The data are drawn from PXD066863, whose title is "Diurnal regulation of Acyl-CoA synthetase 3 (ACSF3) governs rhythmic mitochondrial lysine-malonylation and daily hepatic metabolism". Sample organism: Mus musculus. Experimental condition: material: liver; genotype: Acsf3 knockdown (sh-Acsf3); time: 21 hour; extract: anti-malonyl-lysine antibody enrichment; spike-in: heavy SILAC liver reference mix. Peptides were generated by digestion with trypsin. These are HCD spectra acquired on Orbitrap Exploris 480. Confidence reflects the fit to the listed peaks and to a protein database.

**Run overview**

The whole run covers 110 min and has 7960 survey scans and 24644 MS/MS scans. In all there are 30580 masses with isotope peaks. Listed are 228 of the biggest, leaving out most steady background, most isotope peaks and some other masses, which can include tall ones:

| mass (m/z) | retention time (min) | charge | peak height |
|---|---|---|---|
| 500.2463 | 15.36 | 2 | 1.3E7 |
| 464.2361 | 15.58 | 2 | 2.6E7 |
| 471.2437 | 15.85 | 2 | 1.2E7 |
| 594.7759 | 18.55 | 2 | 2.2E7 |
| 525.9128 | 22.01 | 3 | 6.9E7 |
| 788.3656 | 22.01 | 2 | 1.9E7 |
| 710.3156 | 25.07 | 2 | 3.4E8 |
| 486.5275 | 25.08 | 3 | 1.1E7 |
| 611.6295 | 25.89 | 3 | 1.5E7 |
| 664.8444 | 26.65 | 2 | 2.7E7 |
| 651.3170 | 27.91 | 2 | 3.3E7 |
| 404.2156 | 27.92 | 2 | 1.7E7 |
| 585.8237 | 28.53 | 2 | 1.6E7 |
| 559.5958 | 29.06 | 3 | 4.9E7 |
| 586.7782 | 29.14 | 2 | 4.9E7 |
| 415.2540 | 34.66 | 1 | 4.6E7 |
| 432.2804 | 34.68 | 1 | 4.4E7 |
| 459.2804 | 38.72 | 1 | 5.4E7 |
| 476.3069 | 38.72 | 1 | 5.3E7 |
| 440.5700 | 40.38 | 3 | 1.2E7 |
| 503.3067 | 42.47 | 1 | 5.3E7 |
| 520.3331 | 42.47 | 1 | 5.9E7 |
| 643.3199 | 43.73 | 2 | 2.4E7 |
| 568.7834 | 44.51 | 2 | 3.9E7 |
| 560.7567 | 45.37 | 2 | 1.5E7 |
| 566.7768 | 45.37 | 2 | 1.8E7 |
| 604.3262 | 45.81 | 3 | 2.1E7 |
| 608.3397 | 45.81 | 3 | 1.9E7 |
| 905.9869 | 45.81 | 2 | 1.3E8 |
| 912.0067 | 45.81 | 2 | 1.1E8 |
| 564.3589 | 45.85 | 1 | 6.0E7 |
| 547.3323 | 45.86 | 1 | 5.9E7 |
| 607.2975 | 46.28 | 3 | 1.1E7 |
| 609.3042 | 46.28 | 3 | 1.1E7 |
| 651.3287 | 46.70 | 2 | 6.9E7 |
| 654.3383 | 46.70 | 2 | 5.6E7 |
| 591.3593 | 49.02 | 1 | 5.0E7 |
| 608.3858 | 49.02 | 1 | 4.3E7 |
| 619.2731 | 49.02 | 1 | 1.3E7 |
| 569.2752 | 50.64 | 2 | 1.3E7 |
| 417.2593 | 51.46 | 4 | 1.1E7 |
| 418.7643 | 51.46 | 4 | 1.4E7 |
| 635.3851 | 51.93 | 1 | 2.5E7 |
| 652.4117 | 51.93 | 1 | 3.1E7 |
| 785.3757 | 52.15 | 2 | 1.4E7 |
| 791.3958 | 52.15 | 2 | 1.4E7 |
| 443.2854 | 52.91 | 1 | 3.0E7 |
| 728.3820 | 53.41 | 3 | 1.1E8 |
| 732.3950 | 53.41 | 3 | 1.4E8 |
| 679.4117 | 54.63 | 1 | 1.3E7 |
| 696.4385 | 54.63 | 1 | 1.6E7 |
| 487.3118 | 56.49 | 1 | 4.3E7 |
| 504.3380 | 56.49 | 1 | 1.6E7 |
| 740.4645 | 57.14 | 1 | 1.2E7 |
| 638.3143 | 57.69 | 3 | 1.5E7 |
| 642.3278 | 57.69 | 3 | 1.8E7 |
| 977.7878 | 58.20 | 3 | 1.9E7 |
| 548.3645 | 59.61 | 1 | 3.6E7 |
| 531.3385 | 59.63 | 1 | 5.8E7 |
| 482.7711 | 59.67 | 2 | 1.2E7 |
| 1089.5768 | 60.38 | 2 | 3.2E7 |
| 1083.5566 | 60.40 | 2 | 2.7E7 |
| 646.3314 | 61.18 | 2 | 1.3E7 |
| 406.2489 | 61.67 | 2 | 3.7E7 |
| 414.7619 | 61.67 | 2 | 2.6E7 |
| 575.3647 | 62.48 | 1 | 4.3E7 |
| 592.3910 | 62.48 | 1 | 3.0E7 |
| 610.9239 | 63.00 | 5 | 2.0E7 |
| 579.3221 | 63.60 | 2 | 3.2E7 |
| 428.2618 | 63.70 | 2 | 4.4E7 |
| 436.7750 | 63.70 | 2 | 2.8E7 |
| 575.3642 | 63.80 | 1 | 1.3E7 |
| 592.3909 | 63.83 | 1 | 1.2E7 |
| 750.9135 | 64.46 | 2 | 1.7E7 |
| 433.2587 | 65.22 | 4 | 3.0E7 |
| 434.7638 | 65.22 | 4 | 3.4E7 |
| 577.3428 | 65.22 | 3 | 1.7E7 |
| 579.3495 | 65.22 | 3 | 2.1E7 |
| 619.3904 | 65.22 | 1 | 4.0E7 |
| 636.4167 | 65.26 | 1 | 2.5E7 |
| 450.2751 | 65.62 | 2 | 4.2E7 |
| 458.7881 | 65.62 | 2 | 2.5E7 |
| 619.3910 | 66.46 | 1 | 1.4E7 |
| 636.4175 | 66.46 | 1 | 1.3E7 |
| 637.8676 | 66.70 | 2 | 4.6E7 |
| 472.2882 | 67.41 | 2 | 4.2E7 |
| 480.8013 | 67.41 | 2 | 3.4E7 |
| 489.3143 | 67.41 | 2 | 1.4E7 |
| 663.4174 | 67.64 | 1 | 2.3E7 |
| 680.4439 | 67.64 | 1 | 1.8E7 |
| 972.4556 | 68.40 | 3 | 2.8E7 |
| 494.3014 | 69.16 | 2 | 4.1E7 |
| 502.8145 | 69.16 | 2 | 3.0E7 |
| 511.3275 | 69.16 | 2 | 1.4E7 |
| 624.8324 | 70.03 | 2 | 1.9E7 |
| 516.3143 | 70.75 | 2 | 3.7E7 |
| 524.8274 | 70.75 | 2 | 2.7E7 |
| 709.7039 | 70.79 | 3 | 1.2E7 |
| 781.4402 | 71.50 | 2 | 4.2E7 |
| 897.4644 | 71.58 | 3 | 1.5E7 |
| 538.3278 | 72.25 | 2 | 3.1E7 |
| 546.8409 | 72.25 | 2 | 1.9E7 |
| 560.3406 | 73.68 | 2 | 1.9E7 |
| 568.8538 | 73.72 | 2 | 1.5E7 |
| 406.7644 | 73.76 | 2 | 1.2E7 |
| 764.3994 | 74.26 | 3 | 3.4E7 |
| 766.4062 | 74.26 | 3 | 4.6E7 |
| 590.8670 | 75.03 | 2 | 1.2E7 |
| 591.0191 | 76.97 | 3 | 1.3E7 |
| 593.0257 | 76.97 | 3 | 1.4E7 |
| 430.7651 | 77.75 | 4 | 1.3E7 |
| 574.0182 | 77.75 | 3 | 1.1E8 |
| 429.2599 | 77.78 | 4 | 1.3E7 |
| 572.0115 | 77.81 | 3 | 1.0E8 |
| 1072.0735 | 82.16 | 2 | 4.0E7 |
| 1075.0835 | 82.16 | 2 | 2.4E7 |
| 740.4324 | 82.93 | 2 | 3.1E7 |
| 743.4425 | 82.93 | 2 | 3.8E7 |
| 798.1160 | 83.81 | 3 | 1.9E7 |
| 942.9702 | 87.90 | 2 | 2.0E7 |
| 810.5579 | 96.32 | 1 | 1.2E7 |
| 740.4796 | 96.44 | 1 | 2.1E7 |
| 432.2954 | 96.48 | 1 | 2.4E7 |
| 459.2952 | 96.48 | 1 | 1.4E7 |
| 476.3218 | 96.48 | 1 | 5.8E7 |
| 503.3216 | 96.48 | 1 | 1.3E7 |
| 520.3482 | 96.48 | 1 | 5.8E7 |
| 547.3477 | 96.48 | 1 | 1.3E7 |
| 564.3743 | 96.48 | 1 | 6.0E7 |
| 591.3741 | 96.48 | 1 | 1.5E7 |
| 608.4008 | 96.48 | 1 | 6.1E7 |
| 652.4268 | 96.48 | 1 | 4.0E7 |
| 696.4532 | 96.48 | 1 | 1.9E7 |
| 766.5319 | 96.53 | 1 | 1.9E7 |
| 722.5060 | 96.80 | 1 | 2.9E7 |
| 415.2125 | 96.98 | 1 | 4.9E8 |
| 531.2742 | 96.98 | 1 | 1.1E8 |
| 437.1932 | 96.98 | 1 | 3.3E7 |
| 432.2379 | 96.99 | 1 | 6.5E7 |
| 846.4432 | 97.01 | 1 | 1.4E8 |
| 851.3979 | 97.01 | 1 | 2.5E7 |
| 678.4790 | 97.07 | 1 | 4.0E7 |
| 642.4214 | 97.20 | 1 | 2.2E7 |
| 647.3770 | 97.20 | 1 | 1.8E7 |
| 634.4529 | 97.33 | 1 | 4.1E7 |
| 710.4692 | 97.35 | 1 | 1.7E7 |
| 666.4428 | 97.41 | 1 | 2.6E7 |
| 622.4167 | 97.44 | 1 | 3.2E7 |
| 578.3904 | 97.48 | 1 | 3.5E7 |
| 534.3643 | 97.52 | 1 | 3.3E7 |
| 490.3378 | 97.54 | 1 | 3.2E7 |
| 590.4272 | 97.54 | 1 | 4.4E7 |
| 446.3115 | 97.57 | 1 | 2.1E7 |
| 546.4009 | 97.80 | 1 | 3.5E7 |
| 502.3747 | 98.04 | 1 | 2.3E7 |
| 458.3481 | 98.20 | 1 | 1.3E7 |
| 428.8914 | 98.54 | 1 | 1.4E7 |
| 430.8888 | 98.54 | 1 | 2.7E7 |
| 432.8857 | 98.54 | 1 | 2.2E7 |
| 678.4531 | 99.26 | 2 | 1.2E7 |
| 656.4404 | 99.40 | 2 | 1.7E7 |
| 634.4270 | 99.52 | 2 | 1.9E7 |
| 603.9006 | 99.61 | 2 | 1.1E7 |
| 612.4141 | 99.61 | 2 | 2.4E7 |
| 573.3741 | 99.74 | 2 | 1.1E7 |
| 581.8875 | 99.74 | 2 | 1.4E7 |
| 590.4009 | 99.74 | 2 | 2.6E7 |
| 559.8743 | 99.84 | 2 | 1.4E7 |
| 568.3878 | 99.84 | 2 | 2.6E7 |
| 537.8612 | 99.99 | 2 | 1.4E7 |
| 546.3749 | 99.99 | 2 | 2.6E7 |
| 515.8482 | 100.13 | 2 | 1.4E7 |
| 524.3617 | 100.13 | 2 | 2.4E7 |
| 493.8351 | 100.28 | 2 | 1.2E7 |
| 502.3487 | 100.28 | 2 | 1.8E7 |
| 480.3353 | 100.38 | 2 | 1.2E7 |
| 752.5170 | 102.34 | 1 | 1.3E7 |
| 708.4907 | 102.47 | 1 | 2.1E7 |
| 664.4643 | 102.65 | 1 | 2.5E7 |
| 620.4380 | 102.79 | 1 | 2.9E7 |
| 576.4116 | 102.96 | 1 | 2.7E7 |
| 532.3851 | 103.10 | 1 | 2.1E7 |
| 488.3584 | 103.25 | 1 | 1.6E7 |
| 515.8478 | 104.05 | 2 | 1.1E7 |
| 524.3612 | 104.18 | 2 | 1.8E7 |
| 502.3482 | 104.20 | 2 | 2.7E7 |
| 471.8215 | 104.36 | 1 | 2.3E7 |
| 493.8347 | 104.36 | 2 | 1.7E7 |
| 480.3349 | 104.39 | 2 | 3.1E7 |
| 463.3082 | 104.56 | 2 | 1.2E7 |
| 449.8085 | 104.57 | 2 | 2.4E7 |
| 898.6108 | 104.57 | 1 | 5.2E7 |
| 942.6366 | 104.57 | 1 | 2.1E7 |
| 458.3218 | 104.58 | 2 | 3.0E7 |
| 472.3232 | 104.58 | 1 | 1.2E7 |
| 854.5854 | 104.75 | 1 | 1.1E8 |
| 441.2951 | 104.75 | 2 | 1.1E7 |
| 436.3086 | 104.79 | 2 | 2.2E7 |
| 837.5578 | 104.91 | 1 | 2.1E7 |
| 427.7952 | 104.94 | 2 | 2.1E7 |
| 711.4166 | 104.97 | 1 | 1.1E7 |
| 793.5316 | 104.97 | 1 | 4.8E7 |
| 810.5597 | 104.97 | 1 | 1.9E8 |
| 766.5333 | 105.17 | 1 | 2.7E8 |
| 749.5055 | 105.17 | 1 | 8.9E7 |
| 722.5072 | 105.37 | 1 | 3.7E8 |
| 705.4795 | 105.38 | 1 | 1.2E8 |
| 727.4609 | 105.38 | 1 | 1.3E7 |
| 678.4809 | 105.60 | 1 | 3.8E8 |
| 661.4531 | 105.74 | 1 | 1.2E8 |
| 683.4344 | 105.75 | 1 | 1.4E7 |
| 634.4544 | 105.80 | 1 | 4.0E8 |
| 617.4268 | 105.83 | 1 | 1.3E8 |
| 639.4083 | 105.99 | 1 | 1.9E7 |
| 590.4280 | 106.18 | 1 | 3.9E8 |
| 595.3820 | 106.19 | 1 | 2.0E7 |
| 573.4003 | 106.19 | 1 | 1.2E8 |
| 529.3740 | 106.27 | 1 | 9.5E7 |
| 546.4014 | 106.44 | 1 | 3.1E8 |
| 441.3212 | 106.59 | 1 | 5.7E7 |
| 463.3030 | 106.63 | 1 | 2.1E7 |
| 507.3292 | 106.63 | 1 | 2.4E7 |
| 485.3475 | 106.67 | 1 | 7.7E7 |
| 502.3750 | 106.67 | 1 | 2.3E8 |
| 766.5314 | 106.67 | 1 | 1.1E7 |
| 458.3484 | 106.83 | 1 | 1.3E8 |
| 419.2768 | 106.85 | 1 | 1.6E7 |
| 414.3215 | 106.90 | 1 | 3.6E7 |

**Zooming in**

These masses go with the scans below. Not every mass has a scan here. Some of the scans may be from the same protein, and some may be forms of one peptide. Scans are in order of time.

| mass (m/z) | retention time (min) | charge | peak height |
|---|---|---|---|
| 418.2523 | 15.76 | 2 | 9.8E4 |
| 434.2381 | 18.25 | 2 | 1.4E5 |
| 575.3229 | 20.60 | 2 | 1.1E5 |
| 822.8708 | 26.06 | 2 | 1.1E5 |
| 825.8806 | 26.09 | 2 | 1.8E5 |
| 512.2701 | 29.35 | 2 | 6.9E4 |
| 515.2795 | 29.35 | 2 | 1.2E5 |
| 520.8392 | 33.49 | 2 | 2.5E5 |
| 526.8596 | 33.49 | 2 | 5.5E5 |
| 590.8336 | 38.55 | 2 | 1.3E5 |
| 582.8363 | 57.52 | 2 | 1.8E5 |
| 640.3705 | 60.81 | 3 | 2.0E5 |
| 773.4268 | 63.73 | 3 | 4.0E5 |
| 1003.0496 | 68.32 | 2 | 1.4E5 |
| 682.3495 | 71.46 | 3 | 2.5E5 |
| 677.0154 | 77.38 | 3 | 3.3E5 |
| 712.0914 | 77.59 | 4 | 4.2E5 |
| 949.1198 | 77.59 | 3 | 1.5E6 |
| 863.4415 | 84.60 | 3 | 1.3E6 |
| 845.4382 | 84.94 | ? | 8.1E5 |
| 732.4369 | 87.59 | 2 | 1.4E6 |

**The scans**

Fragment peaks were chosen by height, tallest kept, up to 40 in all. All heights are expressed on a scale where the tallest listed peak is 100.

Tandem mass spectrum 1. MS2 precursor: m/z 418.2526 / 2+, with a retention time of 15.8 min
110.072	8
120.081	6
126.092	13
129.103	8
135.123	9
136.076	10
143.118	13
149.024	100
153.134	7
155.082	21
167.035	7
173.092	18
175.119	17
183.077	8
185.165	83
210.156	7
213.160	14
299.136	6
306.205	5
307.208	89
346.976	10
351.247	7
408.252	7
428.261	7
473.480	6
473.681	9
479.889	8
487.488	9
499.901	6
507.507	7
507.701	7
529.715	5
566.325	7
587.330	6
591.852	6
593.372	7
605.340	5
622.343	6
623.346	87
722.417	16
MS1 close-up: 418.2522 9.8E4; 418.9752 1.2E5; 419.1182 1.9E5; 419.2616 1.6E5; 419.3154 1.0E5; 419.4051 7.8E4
Annotated peaks:
y1	153.134
y2	210.156
y3	307.208
y4	408.252
y6	566.325
y7	623.346
y8	722.417
b2	213.160
y1-H2O	135.123
y7-H2O	605.340
a2	185.165
internal PG	155.082
Shortlist:
  LVGGTTPGK(+6) (0.99)
From: Succinate--CoA ligase [ADP/GDP-forming] subunit alpha, mitochondrial (Suclg1, Q9WUM5)

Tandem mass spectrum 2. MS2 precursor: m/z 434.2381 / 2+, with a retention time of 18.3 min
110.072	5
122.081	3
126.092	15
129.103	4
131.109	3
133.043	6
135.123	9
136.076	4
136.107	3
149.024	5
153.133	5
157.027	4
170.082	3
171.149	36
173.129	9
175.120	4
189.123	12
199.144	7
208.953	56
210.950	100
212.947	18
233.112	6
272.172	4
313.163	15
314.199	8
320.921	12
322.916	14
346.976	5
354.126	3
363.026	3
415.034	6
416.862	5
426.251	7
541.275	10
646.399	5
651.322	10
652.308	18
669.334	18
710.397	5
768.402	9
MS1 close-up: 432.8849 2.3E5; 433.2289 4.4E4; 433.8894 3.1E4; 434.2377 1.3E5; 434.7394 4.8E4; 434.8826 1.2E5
Annotated peaks:
y1	153.133
y2	313.163
y3	426.251
y4	541.275
y5	669.334
y6	768.402
b2	199.144
y1-H2O	135.123
y1-NH3	136.107
y5-H2O	651.322
y5-NH3	652.308
a2	171.149
immonium C(cam)	133.043
Shortlist:
  VVQDLC(cam)K(+6) (0.99)
From: Electron transfer flavoprotein subunit alpha, mitochondrial (Etfa, Q99LC5)

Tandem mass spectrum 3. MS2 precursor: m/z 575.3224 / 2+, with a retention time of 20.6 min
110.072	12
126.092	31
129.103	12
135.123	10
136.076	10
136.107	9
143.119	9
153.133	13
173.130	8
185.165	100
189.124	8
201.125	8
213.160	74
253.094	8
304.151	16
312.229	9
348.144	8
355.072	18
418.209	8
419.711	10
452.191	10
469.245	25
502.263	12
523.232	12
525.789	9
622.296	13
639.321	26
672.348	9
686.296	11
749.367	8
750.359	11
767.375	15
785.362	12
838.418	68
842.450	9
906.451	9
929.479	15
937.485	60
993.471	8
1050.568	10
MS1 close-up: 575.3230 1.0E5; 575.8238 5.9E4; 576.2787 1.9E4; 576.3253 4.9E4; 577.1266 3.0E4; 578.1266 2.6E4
Annotated peaks:
y1	153.133
y4	502.263
y5	639.321
y6	767.375
y7	838.418
y7^2+	419.711
y8	937.485
y8^2+	469.245
y9	1050.568
y9^2+	525.789
b2	213.160
b3	312.229
y1-H2O	135.123
y1-NH3	136.107
y5-NH3	622.296
y6-H2O	749.367
y6-NH3	750.359
a2	185.165
internal HD	253.094
internal AQHD	452.191
immonium H	110.072
immonium Y	136.076
Shortlist:
  VLVAQHDAYK(+6) (0.99)
From: Electron transfer flavoprotein subunit alpha, mitochondrial (Etfa, Q99LC5)

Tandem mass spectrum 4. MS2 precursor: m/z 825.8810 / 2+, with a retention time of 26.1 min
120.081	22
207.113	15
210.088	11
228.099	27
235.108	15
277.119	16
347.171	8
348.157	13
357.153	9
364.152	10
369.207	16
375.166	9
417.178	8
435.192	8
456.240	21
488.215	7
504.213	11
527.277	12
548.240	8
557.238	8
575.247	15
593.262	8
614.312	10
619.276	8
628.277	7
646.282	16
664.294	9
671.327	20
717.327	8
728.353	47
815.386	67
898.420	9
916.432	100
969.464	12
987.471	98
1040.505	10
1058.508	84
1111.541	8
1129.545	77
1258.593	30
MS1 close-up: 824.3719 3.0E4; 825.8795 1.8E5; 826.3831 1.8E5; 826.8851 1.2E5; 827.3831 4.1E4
Annotated peaks:
y3	369.207
y4	456.240
y5	527.277
y6	614.312
y7	671.327
y8	728.353
y9	815.386
y10	916.432
y11	987.471
y12	1058.508
y13	1129.545
y14	1258.593
b6	593.262
b7	664.294
y10-H2O	898.420
y11-H2O	969.464
y12-H2O	1040.505
y13-H2O	1111.541
b3-H2O	228.099
b4-H2O	375.166
b5-H2O	504.213
b6-H2O	575.247
b7-H2O	646.282
b8-H2O	717.327
internal SF-CO	207.113
internal SF	235.108
internal FE	277.119
internal FEA	348.157
internal SFE	364.152
immonium F	120.081
Shortlist:
  GTSFEAAATSGGSASSEK(+6) (0.99)
From: Electron transfer flavoprotein subunit alpha, mitochondrial (Etfa, Q99LC5)

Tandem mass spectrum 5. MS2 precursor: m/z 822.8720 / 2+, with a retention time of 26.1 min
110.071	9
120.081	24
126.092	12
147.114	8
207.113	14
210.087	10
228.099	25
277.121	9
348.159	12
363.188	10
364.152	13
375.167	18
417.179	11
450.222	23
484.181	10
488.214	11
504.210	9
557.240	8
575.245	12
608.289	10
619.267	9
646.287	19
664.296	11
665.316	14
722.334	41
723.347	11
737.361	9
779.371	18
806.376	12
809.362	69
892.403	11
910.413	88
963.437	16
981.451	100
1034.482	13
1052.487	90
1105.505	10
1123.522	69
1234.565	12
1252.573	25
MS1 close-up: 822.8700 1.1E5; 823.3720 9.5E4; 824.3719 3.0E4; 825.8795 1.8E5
Relative to scan 4, this peptide measures about 6.02 Da lighter. The peaks in common include scan 4's b7. Moved by the same mass: that scan's y3 to 363.188, y4 to 450.222, y6 to 608.289, y7 to 665.316, y8 to 722.334.
Annotated peaks:
y1	147.114
y3	363.188
y4	450.222
y6	608.289
y7	665.316
y8	722.334
y9	809.362
y10	910.413
y11	981.451
y12	1052.487
y13	1123.522
y14	1252.573
b7	664.296
y10-H2O	892.403
y11-H2O	963.437
y12-H2O	1034.482
y13-H2O	1105.505
y14-H2O	1234.565
b3-H2O	228.099
b4-H2O	375.167
b5-H2O	504.210
b6-H2O	575.245
b7-H2O	646.287
internal FE	277.121
internal FEA	348.159
internal SFE	364.152
immonium F	120.081
Shortlist:
  GTSFEAAATSGGSASSEK (0.99)
From: Electron transfer flavoprotein subunit alpha, mitochondrial (Etfa, Q99LC5)

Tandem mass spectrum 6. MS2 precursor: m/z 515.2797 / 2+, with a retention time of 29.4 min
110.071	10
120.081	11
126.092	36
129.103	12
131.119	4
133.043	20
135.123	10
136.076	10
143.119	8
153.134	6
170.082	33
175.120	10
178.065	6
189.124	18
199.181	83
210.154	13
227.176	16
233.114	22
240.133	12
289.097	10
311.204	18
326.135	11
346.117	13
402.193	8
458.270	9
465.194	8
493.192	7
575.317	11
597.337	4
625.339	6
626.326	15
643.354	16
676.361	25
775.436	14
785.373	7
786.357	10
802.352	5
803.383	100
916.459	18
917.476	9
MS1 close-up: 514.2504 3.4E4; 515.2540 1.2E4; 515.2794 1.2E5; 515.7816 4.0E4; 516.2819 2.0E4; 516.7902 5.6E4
Annotated peaks:
y1	153.134
y2	210.154
y3	311.204
y4	458.270
y6	643.354
y7	803.383
y7^2+	402.193
y8	916.459
b2	227.176
y1-H2O	135.123
y6-H2O	625.339
y6-NH3	626.326
y7-H2O	785.373
y7-NH3	786.357
a2	199.181
internal C(cam)Q	289.097
internal C(cam)QG	346.117
immonium F	120.081
immonium C(cam)	133.043
Shortlist:
  IIC(cam)QGFTGK(+6) (0.99)
From: Succinate--CoA ligase [ADP/GDP-forming] subunit alpha, mitochondrial (Suclg1, Q9WUM5)

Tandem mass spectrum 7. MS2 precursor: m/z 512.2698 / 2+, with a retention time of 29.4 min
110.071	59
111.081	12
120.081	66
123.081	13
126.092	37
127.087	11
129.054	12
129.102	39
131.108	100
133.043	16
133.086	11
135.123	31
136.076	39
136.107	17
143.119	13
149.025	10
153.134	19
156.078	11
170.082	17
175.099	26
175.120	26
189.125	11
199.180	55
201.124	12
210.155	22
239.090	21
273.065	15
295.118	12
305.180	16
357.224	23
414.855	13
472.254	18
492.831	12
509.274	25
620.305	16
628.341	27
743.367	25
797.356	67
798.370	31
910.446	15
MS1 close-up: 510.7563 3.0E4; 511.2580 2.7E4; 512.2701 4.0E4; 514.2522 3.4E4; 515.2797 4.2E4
Compared with scan 6, the neutral mass is about 6.02 Da lighter. Shifted by that mass: scan 6's y3 to 305.180, y7 to 797.356, y8 to 910.446.
Annotated peaks:
y3	305.180
y5	509.274
y7	797.356
y8	910.446
y1-H2O	129.102
y6-NH3	620.305
a2	199.180
immonium F	120.081
immonium C(cam)	133.043
Shortlist:
  IIC(cam)QGFTGK (0.98)
From: Succinate--CoA ligase [ADP/GDP-forming] subunit alpha, mitochondrial (Suclg1, Q9WUM5)

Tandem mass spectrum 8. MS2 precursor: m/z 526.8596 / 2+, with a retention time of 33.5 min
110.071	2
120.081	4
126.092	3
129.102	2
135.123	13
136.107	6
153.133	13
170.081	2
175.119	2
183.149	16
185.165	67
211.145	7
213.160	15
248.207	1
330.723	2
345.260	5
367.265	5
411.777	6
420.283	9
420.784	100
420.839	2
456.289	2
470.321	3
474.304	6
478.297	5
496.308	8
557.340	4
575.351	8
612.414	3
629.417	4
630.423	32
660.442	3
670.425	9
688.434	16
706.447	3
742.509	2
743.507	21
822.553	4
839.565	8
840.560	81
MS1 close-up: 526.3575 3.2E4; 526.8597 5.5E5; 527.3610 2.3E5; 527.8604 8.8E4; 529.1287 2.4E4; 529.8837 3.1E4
Annotated peaks:
y1	153.133
y3	367.265
y4	496.308
y5	630.423
y6	743.507
y7	840.560
y7^2+	420.784
y8^2+	470.321
b2	213.160
y1-H2O	135.123
y1-NH3	136.107
y2-H2O	248.207
y4-H2O	478.297
y5-H2O	612.414
y7-H2O	822.553
y7-H2O^2+	411.777
a2	185.165
internal PL-CO	183.149
internal PL	211.145
internal PLK(+6)	345.260
internal PLK(+6)E	474.304
internal PLK(+6)ET	575.351
internal PLK(+6)ETI	688.434
Shortlist:
  LVPLK(+6)ETIK(+6) (0.99)
From: ATP synthase F(1) complex catalytic subunit beta, mitochondrial (Atp5f1b, P56480)

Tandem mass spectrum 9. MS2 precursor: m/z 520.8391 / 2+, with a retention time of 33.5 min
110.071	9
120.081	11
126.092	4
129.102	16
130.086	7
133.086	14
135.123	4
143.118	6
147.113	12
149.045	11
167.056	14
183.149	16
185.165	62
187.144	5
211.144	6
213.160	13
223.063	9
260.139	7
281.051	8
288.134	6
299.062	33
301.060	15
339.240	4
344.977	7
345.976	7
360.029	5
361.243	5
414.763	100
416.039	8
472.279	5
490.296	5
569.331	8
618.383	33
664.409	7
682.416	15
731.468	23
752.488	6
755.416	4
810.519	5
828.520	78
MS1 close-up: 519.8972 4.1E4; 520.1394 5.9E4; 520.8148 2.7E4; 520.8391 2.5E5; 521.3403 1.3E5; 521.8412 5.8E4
Against scan 8, this peptide measures about 12.04 Da lighter. The peaks in common include scan 8's b2. Moved by the same mass, divided by the ion's charge: that scan's y5 to 618.383, y6 to 731.468, y7 to 828.520, y7^2+ to 414.763.
Annotated peaks:
y1	147.113
y3	361.243
y5	618.383
y6	731.468
y7	828.520
y7^2+	414.763
b2	213.160
y1-H2O	129.102
y1-NH3	130.086
y4-H2O	472.279
a2	185.165
internal PL-CO	183.149
internal PL	211.144
internal PLK	339.240
internal PLKET	569.331
internal PLKETI	682.416
Shortlist:
  LVPLKETIK (0.99)
From: ATP synthase F(1) complex catalytic subunit beta, mitochondrial (Atp5f1b, P56480)

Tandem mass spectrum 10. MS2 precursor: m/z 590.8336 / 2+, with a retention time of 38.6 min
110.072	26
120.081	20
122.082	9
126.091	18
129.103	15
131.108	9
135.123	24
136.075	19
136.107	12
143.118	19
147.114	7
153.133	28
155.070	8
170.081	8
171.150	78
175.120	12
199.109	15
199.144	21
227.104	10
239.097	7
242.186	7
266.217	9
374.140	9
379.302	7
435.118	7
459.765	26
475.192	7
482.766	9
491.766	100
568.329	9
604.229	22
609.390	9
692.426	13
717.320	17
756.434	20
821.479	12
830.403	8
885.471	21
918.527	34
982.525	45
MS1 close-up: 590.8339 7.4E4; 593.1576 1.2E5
Annotated peaks:
y1	153.133
y2	266.217
y3	379.302
y5	609.390
y6	756.434
y7	885.471
y8	982.525
y8^2+	491.766
b2	199.144
y1-H2O	135.123
y1-NH3	136.107
y6-CH4SO	692.426
y8-CH4SO	918.527
y8-CH4SO^2+	459.765
a2	171.150
internal PE-CO	199.109
internal PE	227.104
internal PEM(ox)	374.140
internal PEM(ox)TE	604.229
Shortlist:
  VVPEM(ox)TEILK(+6) (0.99)
From: Electron transfer flavoprotein subunit alpha, mitochondrial (Etfa, Q99LC5)

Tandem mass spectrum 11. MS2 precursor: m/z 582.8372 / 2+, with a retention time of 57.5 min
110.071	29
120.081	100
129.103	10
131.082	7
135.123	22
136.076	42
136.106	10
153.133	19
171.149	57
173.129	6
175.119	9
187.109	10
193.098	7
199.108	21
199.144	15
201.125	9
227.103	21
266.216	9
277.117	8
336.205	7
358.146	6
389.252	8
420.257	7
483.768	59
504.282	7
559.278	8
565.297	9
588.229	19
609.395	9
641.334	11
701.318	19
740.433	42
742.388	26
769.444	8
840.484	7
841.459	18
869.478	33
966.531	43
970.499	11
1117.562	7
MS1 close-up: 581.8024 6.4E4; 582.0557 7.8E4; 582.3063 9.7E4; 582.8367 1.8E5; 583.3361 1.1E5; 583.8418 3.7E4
Relative to scan 10, the neutral mass is about 15.99 Da lighter. The peaks in common include that scan's b2, y1, y2 and y5. Shifted by that mass, divided by the ion's charge: that scan's y6 to 740.433, y7 to 869.478, y8 to 966.531, y8^2+ to 483.768.
Annotated peaks:
y1	153.133
y2	266.216
y5	609.395
y6	740.433
y7	869.478
y8	966.531
y8^2+	483.768
b2	199.144
y1-H2O	135.123
y1-NH3	136.106
a2	171.149
internal PEM	358.146
internal PEMTEI	701.318
Shortlist:
  VVPEMTEILK(+6) (0.99)
From: Electron transfer flavoprotein subunit alpha, mitochondrial (Etfa, Q99LC5)

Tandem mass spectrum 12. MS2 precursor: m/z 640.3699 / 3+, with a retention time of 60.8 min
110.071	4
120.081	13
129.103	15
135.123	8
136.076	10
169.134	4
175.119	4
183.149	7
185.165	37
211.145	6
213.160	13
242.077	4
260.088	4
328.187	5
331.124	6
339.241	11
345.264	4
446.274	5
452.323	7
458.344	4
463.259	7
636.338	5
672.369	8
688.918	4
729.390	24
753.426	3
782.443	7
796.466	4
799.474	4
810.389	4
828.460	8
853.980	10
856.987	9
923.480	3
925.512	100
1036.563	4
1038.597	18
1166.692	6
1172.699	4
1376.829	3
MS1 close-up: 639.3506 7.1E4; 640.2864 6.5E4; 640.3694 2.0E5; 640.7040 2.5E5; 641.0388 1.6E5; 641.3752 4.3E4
Annotated peaks:
y1	175.119
y4	446.274
y6	672.369
y7	729.390
y8	828.460
y9	925.512
y9^2+	463.259
y10	1038.597
y11	1166.692
y13	1376.829
y13^2+	688.918
y16^2+	796.466
y17^2+	853.980
b2	213.160
b3	328.187
b12-H2O	1172.699
a2	185.165
internal PI-CO	183.149
internal PI	211.145
internal DSG-H2O	242.077
internal DSG	260.088
internal DSGA	331.124
internal PIK	339.241
internal PIKI	452.323
Shortlist:
  VLDSGAPIKIPVGPETLGR (0.99)
From: ATP synthase F(1) complex catalytic subunit beta, mitochondrial (Atp5f1b, P56480)

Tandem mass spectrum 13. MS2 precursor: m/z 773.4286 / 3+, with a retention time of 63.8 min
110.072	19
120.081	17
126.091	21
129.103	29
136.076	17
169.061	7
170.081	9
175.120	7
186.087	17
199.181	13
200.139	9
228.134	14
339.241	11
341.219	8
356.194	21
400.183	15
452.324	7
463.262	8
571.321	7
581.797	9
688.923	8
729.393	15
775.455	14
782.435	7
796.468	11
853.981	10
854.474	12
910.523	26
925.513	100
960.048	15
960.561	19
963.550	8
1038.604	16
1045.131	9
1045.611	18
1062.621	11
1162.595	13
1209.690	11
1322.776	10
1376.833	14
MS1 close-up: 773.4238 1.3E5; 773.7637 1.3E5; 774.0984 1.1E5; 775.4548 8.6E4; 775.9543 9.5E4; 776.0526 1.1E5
Against scan 12, this peptide measures about 399.18 Da heavier. Recurring here: scan 12's y7, y9, y9^2+, y10, y13, y13^2+, y16^2+ and y17^2+.
Annotated peaks:
y1	175.120
y7	729.393
y9	925.513
y9^2+	463.262
y10	1038.604
y13	1376.833
y13^2+	688.923
y16^2+	796.468
y17^2+	853.981
y18^2+	910.523
y19^2+	960.048
b2	186.087
b3	400.183
y7-H2O^2+	356.194
b2-NH3	169.061
internal PIK	339.241
internal PIKI	452.324
Shortlist:
  GQK(mal)VLDSGAPIKIPVGPETLGR (0.90)
From: ATP synthase F(1) complex catalytic subunit beta, mitochondrial (Atp5f1b, P56480)

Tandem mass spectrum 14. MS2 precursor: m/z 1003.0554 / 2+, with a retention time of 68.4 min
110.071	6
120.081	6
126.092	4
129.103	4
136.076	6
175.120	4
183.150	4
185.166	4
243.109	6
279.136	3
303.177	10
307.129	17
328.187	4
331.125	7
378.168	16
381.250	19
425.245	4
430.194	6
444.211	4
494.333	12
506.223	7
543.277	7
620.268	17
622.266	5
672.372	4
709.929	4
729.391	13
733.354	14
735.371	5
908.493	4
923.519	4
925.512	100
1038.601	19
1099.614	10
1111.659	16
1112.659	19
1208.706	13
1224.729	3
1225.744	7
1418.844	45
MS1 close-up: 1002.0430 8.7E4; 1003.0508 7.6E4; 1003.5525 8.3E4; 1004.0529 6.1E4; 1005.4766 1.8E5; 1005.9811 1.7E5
Against scan 12, this peptide measures about 86.01 Da heavier. The peaks in common include that scan's b3, y1, y6, y7, y9 and y10.
Annotated peaks:
y1	175.120
y6	672.372
y7	729.391
y9	925.512
y10	1038.601
b3	328.187
b6	543.277
y9-NH3	908.493
a2	185.166
internal DSGA	331.125
Shortlist:
  VLDSGAPIK(mal)IPVGPETLGR (0.90)
From: ATP synthase F(1) complex catalytic subunit beta, mitochondrial (Atp5f1b, P56480)

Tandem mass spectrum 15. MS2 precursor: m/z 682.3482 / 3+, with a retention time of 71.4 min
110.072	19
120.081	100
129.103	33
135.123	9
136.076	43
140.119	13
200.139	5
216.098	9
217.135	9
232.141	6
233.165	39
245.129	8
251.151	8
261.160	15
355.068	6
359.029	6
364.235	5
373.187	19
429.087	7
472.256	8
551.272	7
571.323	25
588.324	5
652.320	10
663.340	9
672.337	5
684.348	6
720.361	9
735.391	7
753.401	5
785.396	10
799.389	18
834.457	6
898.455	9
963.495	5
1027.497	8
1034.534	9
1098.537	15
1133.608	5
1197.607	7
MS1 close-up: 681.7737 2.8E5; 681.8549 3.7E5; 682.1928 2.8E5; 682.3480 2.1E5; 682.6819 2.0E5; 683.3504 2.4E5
Annotated peaks:
y5	551.272
y6	652.320
y7	799.389
y8	898.455
y9	1027.497
y10	1098.537
y11	1197.607
y12^2+	663.340
y14^2+	785.396
b2	261.160
y1-H2O	135.123
y6-CH4SO	588.324
y7-CH4SO	735.391
y8-CH4SO	834.457
y9-CH4SO	963.495
y10-CH4SO	1034.534
y11-CH4SO	1133.608
y14-CH4SO^2+	753.401
a2	233.165
internal SQ	216.098
internal PF-CO	217.135
internal PF	245.129
internal QPF	373.187
internal PFQV	472.256
internal PFQVAE	672.337
immonium H	110.072
immonium F	120.081
Shortlist:
  FLSQPFQVAEVFTGHM(ox)GK(+6) (0.99)
From: ATP synthase F(1) complex catalytic subunit beta, mitochondrial (Atp5f1b, P56480)

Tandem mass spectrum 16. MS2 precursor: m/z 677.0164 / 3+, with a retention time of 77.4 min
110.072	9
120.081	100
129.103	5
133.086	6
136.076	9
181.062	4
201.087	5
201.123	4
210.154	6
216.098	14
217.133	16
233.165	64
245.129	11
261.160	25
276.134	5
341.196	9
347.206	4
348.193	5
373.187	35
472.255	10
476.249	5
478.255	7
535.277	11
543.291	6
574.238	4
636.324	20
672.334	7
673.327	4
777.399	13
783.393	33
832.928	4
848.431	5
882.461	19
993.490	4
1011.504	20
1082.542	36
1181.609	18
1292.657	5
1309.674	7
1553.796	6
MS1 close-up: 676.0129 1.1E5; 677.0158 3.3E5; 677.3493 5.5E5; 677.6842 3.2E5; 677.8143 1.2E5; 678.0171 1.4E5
Compared with scan 15, the neutral mass is about 16.00 Da lighter. The peaks in common include that scan's b2. Shifted by that mass: that scan's y5 to 535.277, y6 to 636.324, y7 to 783.393, y8 to 882.461, y9 to 1011.504.
Annotated peaks:
y2	210.154
y3	341.196
y4	478.255
y5	535.277
y6	636.324
y7	783.393
y8	882.461
y9	1011.504
y10	1082.542
y11	1181.609
y12	1309.674
y14	1553.796
y14^2+	777.399
b2	261.160
b3	348.193
b4	476.249
b7	848.431
y9-H2O	993.490
a2	233.165
internal AE	201.087
internal LS	201.123
internal SQ	216.098
internal PF-CO	217.133
internal PF	245.129
internal FQ	276.134
internal QPF	373.187
internal PFQV	472.255
internal PFQVA	543.291
internal PFQVAE	672.334
immonium H	110.072
immonium F	120.081
Shortlist:
  FLSQPFQVAEVFTGHMGK(+6) (0.99)
From: ATP synthase F(1) complex catalytic subunit beta, mitochondrial (Atp5f1b, P56480)

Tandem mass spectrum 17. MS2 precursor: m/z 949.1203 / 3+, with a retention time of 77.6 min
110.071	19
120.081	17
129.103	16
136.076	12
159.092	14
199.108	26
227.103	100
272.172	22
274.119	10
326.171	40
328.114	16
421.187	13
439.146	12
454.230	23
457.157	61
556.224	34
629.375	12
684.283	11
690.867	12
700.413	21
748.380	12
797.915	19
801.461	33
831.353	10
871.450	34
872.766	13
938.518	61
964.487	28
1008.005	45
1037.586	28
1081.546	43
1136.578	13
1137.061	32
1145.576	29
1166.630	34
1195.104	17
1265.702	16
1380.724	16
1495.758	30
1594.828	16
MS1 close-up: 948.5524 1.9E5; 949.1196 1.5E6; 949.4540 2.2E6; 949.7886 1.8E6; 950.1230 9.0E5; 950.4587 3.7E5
Annotated peaks:
y2	272.172
y5	629.375
y6	700.413
y7	801.461
y8	938.518
y9	1037.586
y10	1166.630
y11	1265.702
y12	1380.724
y12^2+	690.867
y13	1495.758
y13^2+	748.380
y14	1594.828
y14^2+	797.915
y15^2+	871.450
y16^2+	964.487
y17^2+	1008.005
y18^2+	1081.546
y19^2+	1145.576
y20^2+	1195.104
b3	328.114
b4	457.157
b5	556.224
b6	684.283
b7	831.353
y19-NH3^2+	1137.061
b4-H2O	439.146
internal PE-CO	199.108
internal PE	227.103
internal SW	274.119
internal PEV	326.171
internal FSW	421.187
internal PEVQ	454.230
immonium H	110.071
immonium F	120.081
immonium W	159.092
Shortlist:
  DDPEVQFSWFVDDVEVHTAQTKPR (0.99)
From: Igh protein (Igh, I6L985)

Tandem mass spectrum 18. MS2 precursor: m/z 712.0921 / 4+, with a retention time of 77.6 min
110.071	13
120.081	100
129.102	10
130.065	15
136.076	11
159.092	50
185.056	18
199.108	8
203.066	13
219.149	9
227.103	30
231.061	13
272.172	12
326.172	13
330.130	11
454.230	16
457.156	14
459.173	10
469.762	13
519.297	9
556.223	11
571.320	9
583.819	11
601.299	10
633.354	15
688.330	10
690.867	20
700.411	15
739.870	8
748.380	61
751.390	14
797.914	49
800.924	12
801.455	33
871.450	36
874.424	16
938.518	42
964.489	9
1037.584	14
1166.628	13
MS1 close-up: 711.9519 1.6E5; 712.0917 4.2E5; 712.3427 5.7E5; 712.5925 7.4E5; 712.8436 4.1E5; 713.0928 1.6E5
The same neutral mass as scan 17, at another charge and at about the same time. The peaks in common include that scan's y8, y9, y10, y12^2+, y13^2+, y14^2+, y15^2+ and y16^2+.
Annotated peaks:
y2	272.172
y6	700.411
y7	801.455
y8	938.518
y8^2+	469.762
y9	1037.584
y9^2+	519.297
y10	1166.628
y10^2+	583.819
y11^2+	633.354
y12^2+	690.867
y13^2+	748.380
y14^2+	797.914
y15^2+	871.450
y16^2+	964.489
b2	231.061
b4	457.156
b5	556.223
y13-NH3^2+	739.870
a2	203.066
internal PE-CO	199.108
internal PE	227.103
internal PEV	326.172
internal VDD	330.130
internal PEVQ	454.230
internal DDVE	459.173
internal PEVQF	601.299
internal PEVQFS	688.330
immonium H	110.071
immonium F	120.081
immonium W	159.092
Shortlist:
  DDPEVQFSWFVDDVEVHTAQTKPR (0.99)
From: Igh protein (Igh, I6L985)

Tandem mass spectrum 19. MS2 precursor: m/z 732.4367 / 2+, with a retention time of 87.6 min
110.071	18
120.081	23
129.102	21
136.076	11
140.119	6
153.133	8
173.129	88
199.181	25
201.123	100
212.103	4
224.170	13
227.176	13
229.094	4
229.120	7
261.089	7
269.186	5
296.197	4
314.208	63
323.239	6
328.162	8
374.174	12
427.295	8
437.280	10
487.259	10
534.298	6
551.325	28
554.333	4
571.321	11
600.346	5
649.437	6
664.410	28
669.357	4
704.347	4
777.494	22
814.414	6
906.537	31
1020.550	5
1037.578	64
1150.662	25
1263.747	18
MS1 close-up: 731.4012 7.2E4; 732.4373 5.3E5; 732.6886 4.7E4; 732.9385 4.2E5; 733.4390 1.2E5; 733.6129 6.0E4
Annotated peaks:
y1	153.133
y2	224.170
y3	323.239
y4	437.280
y5	551.325
y6	664.410
y7	777.494
y8	906.537
y9	1037.578
y10	1150.662
y11	1263.747
b2	201.123
b3	314.208
b4	427.295
y5-NH3	534.298
y9-NH3	1020.550
b3-H2O	296.197
a2	173.129
internal LI-CO	199.181
internal LI	227.176
internal NN	229.094
internal ME	261.089
internal NNV	328.162
internal IME	374.174
internal LIME	487.259
Shortlist:
  TVLIMELINNVAK(+6) (0.99)
From: ATP synthase F(1) complex catalytic subunit beta, mitochondrial (Atp5f1b, P56480)

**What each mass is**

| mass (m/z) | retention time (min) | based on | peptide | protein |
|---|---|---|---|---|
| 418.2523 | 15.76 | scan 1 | LVGGTTPGK(+6) | Suclg1 |
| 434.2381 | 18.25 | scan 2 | VVQDLC(cam)K(+6) | Etfa |
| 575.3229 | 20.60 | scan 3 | VLVAQHDAYK(+6) | Etfa |
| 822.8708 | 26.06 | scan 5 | GTSFEAAATSGGSASSEK | Etfa |
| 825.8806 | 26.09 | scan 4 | GTSFEAAATSGGSASSEK(+6) | Etfa |
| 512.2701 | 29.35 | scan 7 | IIC(cam)QGFTGK | Suclg1 |
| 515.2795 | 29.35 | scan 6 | IIC(cam)QGFTGK(+6) | Suclg1 |
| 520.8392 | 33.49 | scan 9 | LVPLKETIK | Atp5f1b |
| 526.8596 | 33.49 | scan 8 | LVPLK(+6)ETIK(+6) | Atp5f1b |
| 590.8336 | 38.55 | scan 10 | VVPEM(ox)TEILK(+6) | Etfa |
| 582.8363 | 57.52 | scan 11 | VVPEMTEILK(+6) | Etfa |
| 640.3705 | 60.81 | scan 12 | VLDSGAPIKIPVGPETLGR | Atp5f1b |
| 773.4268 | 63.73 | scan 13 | GQK(mal)VLDSGAPIKIPVGPETLGR | Atp5f1b |
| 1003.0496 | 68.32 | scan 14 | VLDSGAPIK(mal)IPVGPETLGR | Atp5f1b |
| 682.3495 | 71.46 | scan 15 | FLSQPFQVAEVFTGHM(ox)GK(+6) | Atp5f1b |
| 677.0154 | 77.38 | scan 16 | FLSQPFQVAEVFTGHMGK(+6) | Atp5f1b |
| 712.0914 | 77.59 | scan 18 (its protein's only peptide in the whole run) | DDPEVQFSWFVDDVEVHTAQTKPR | Igh (rests on one peptide) |
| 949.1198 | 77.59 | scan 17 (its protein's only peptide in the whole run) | DDPEVQFSWFVDDVEVHTAQTKPR | Igh (rests on one peptide) |
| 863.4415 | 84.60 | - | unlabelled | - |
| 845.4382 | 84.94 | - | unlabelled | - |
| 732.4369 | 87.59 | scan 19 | TVLIMELINNVAK(+6) | Atp5f1b |

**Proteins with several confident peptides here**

- Scans 1, 6 and 7: 2 peptides of Succinate--CoA ligase [ADP/GDP-forming] subunit alpha, mitochondrial (Suclg1, Q9WUM5). These scans cover residues 58-66 and 82-90 of its 346 residues.
- Scans 2, 3, 4, 5, 10 and 11: 4 peptides of Electron transfer flavoprotein subunit alpha, mitochondrial (Etfa, Q99LC5). These scans cover residues 63-69, 76-85, 170-187 and 322-331 of its 333 residues.
- Scans 8, 9, 12, 13, 14, 15, 16 and 19: 5 peptides of ATP synthase F(1) complex catalytic subunit beta, mitochondrial (Atp5f1b, P56480). These scans cover residues 122-143, 213-225 and 463-489 of its 529 residues.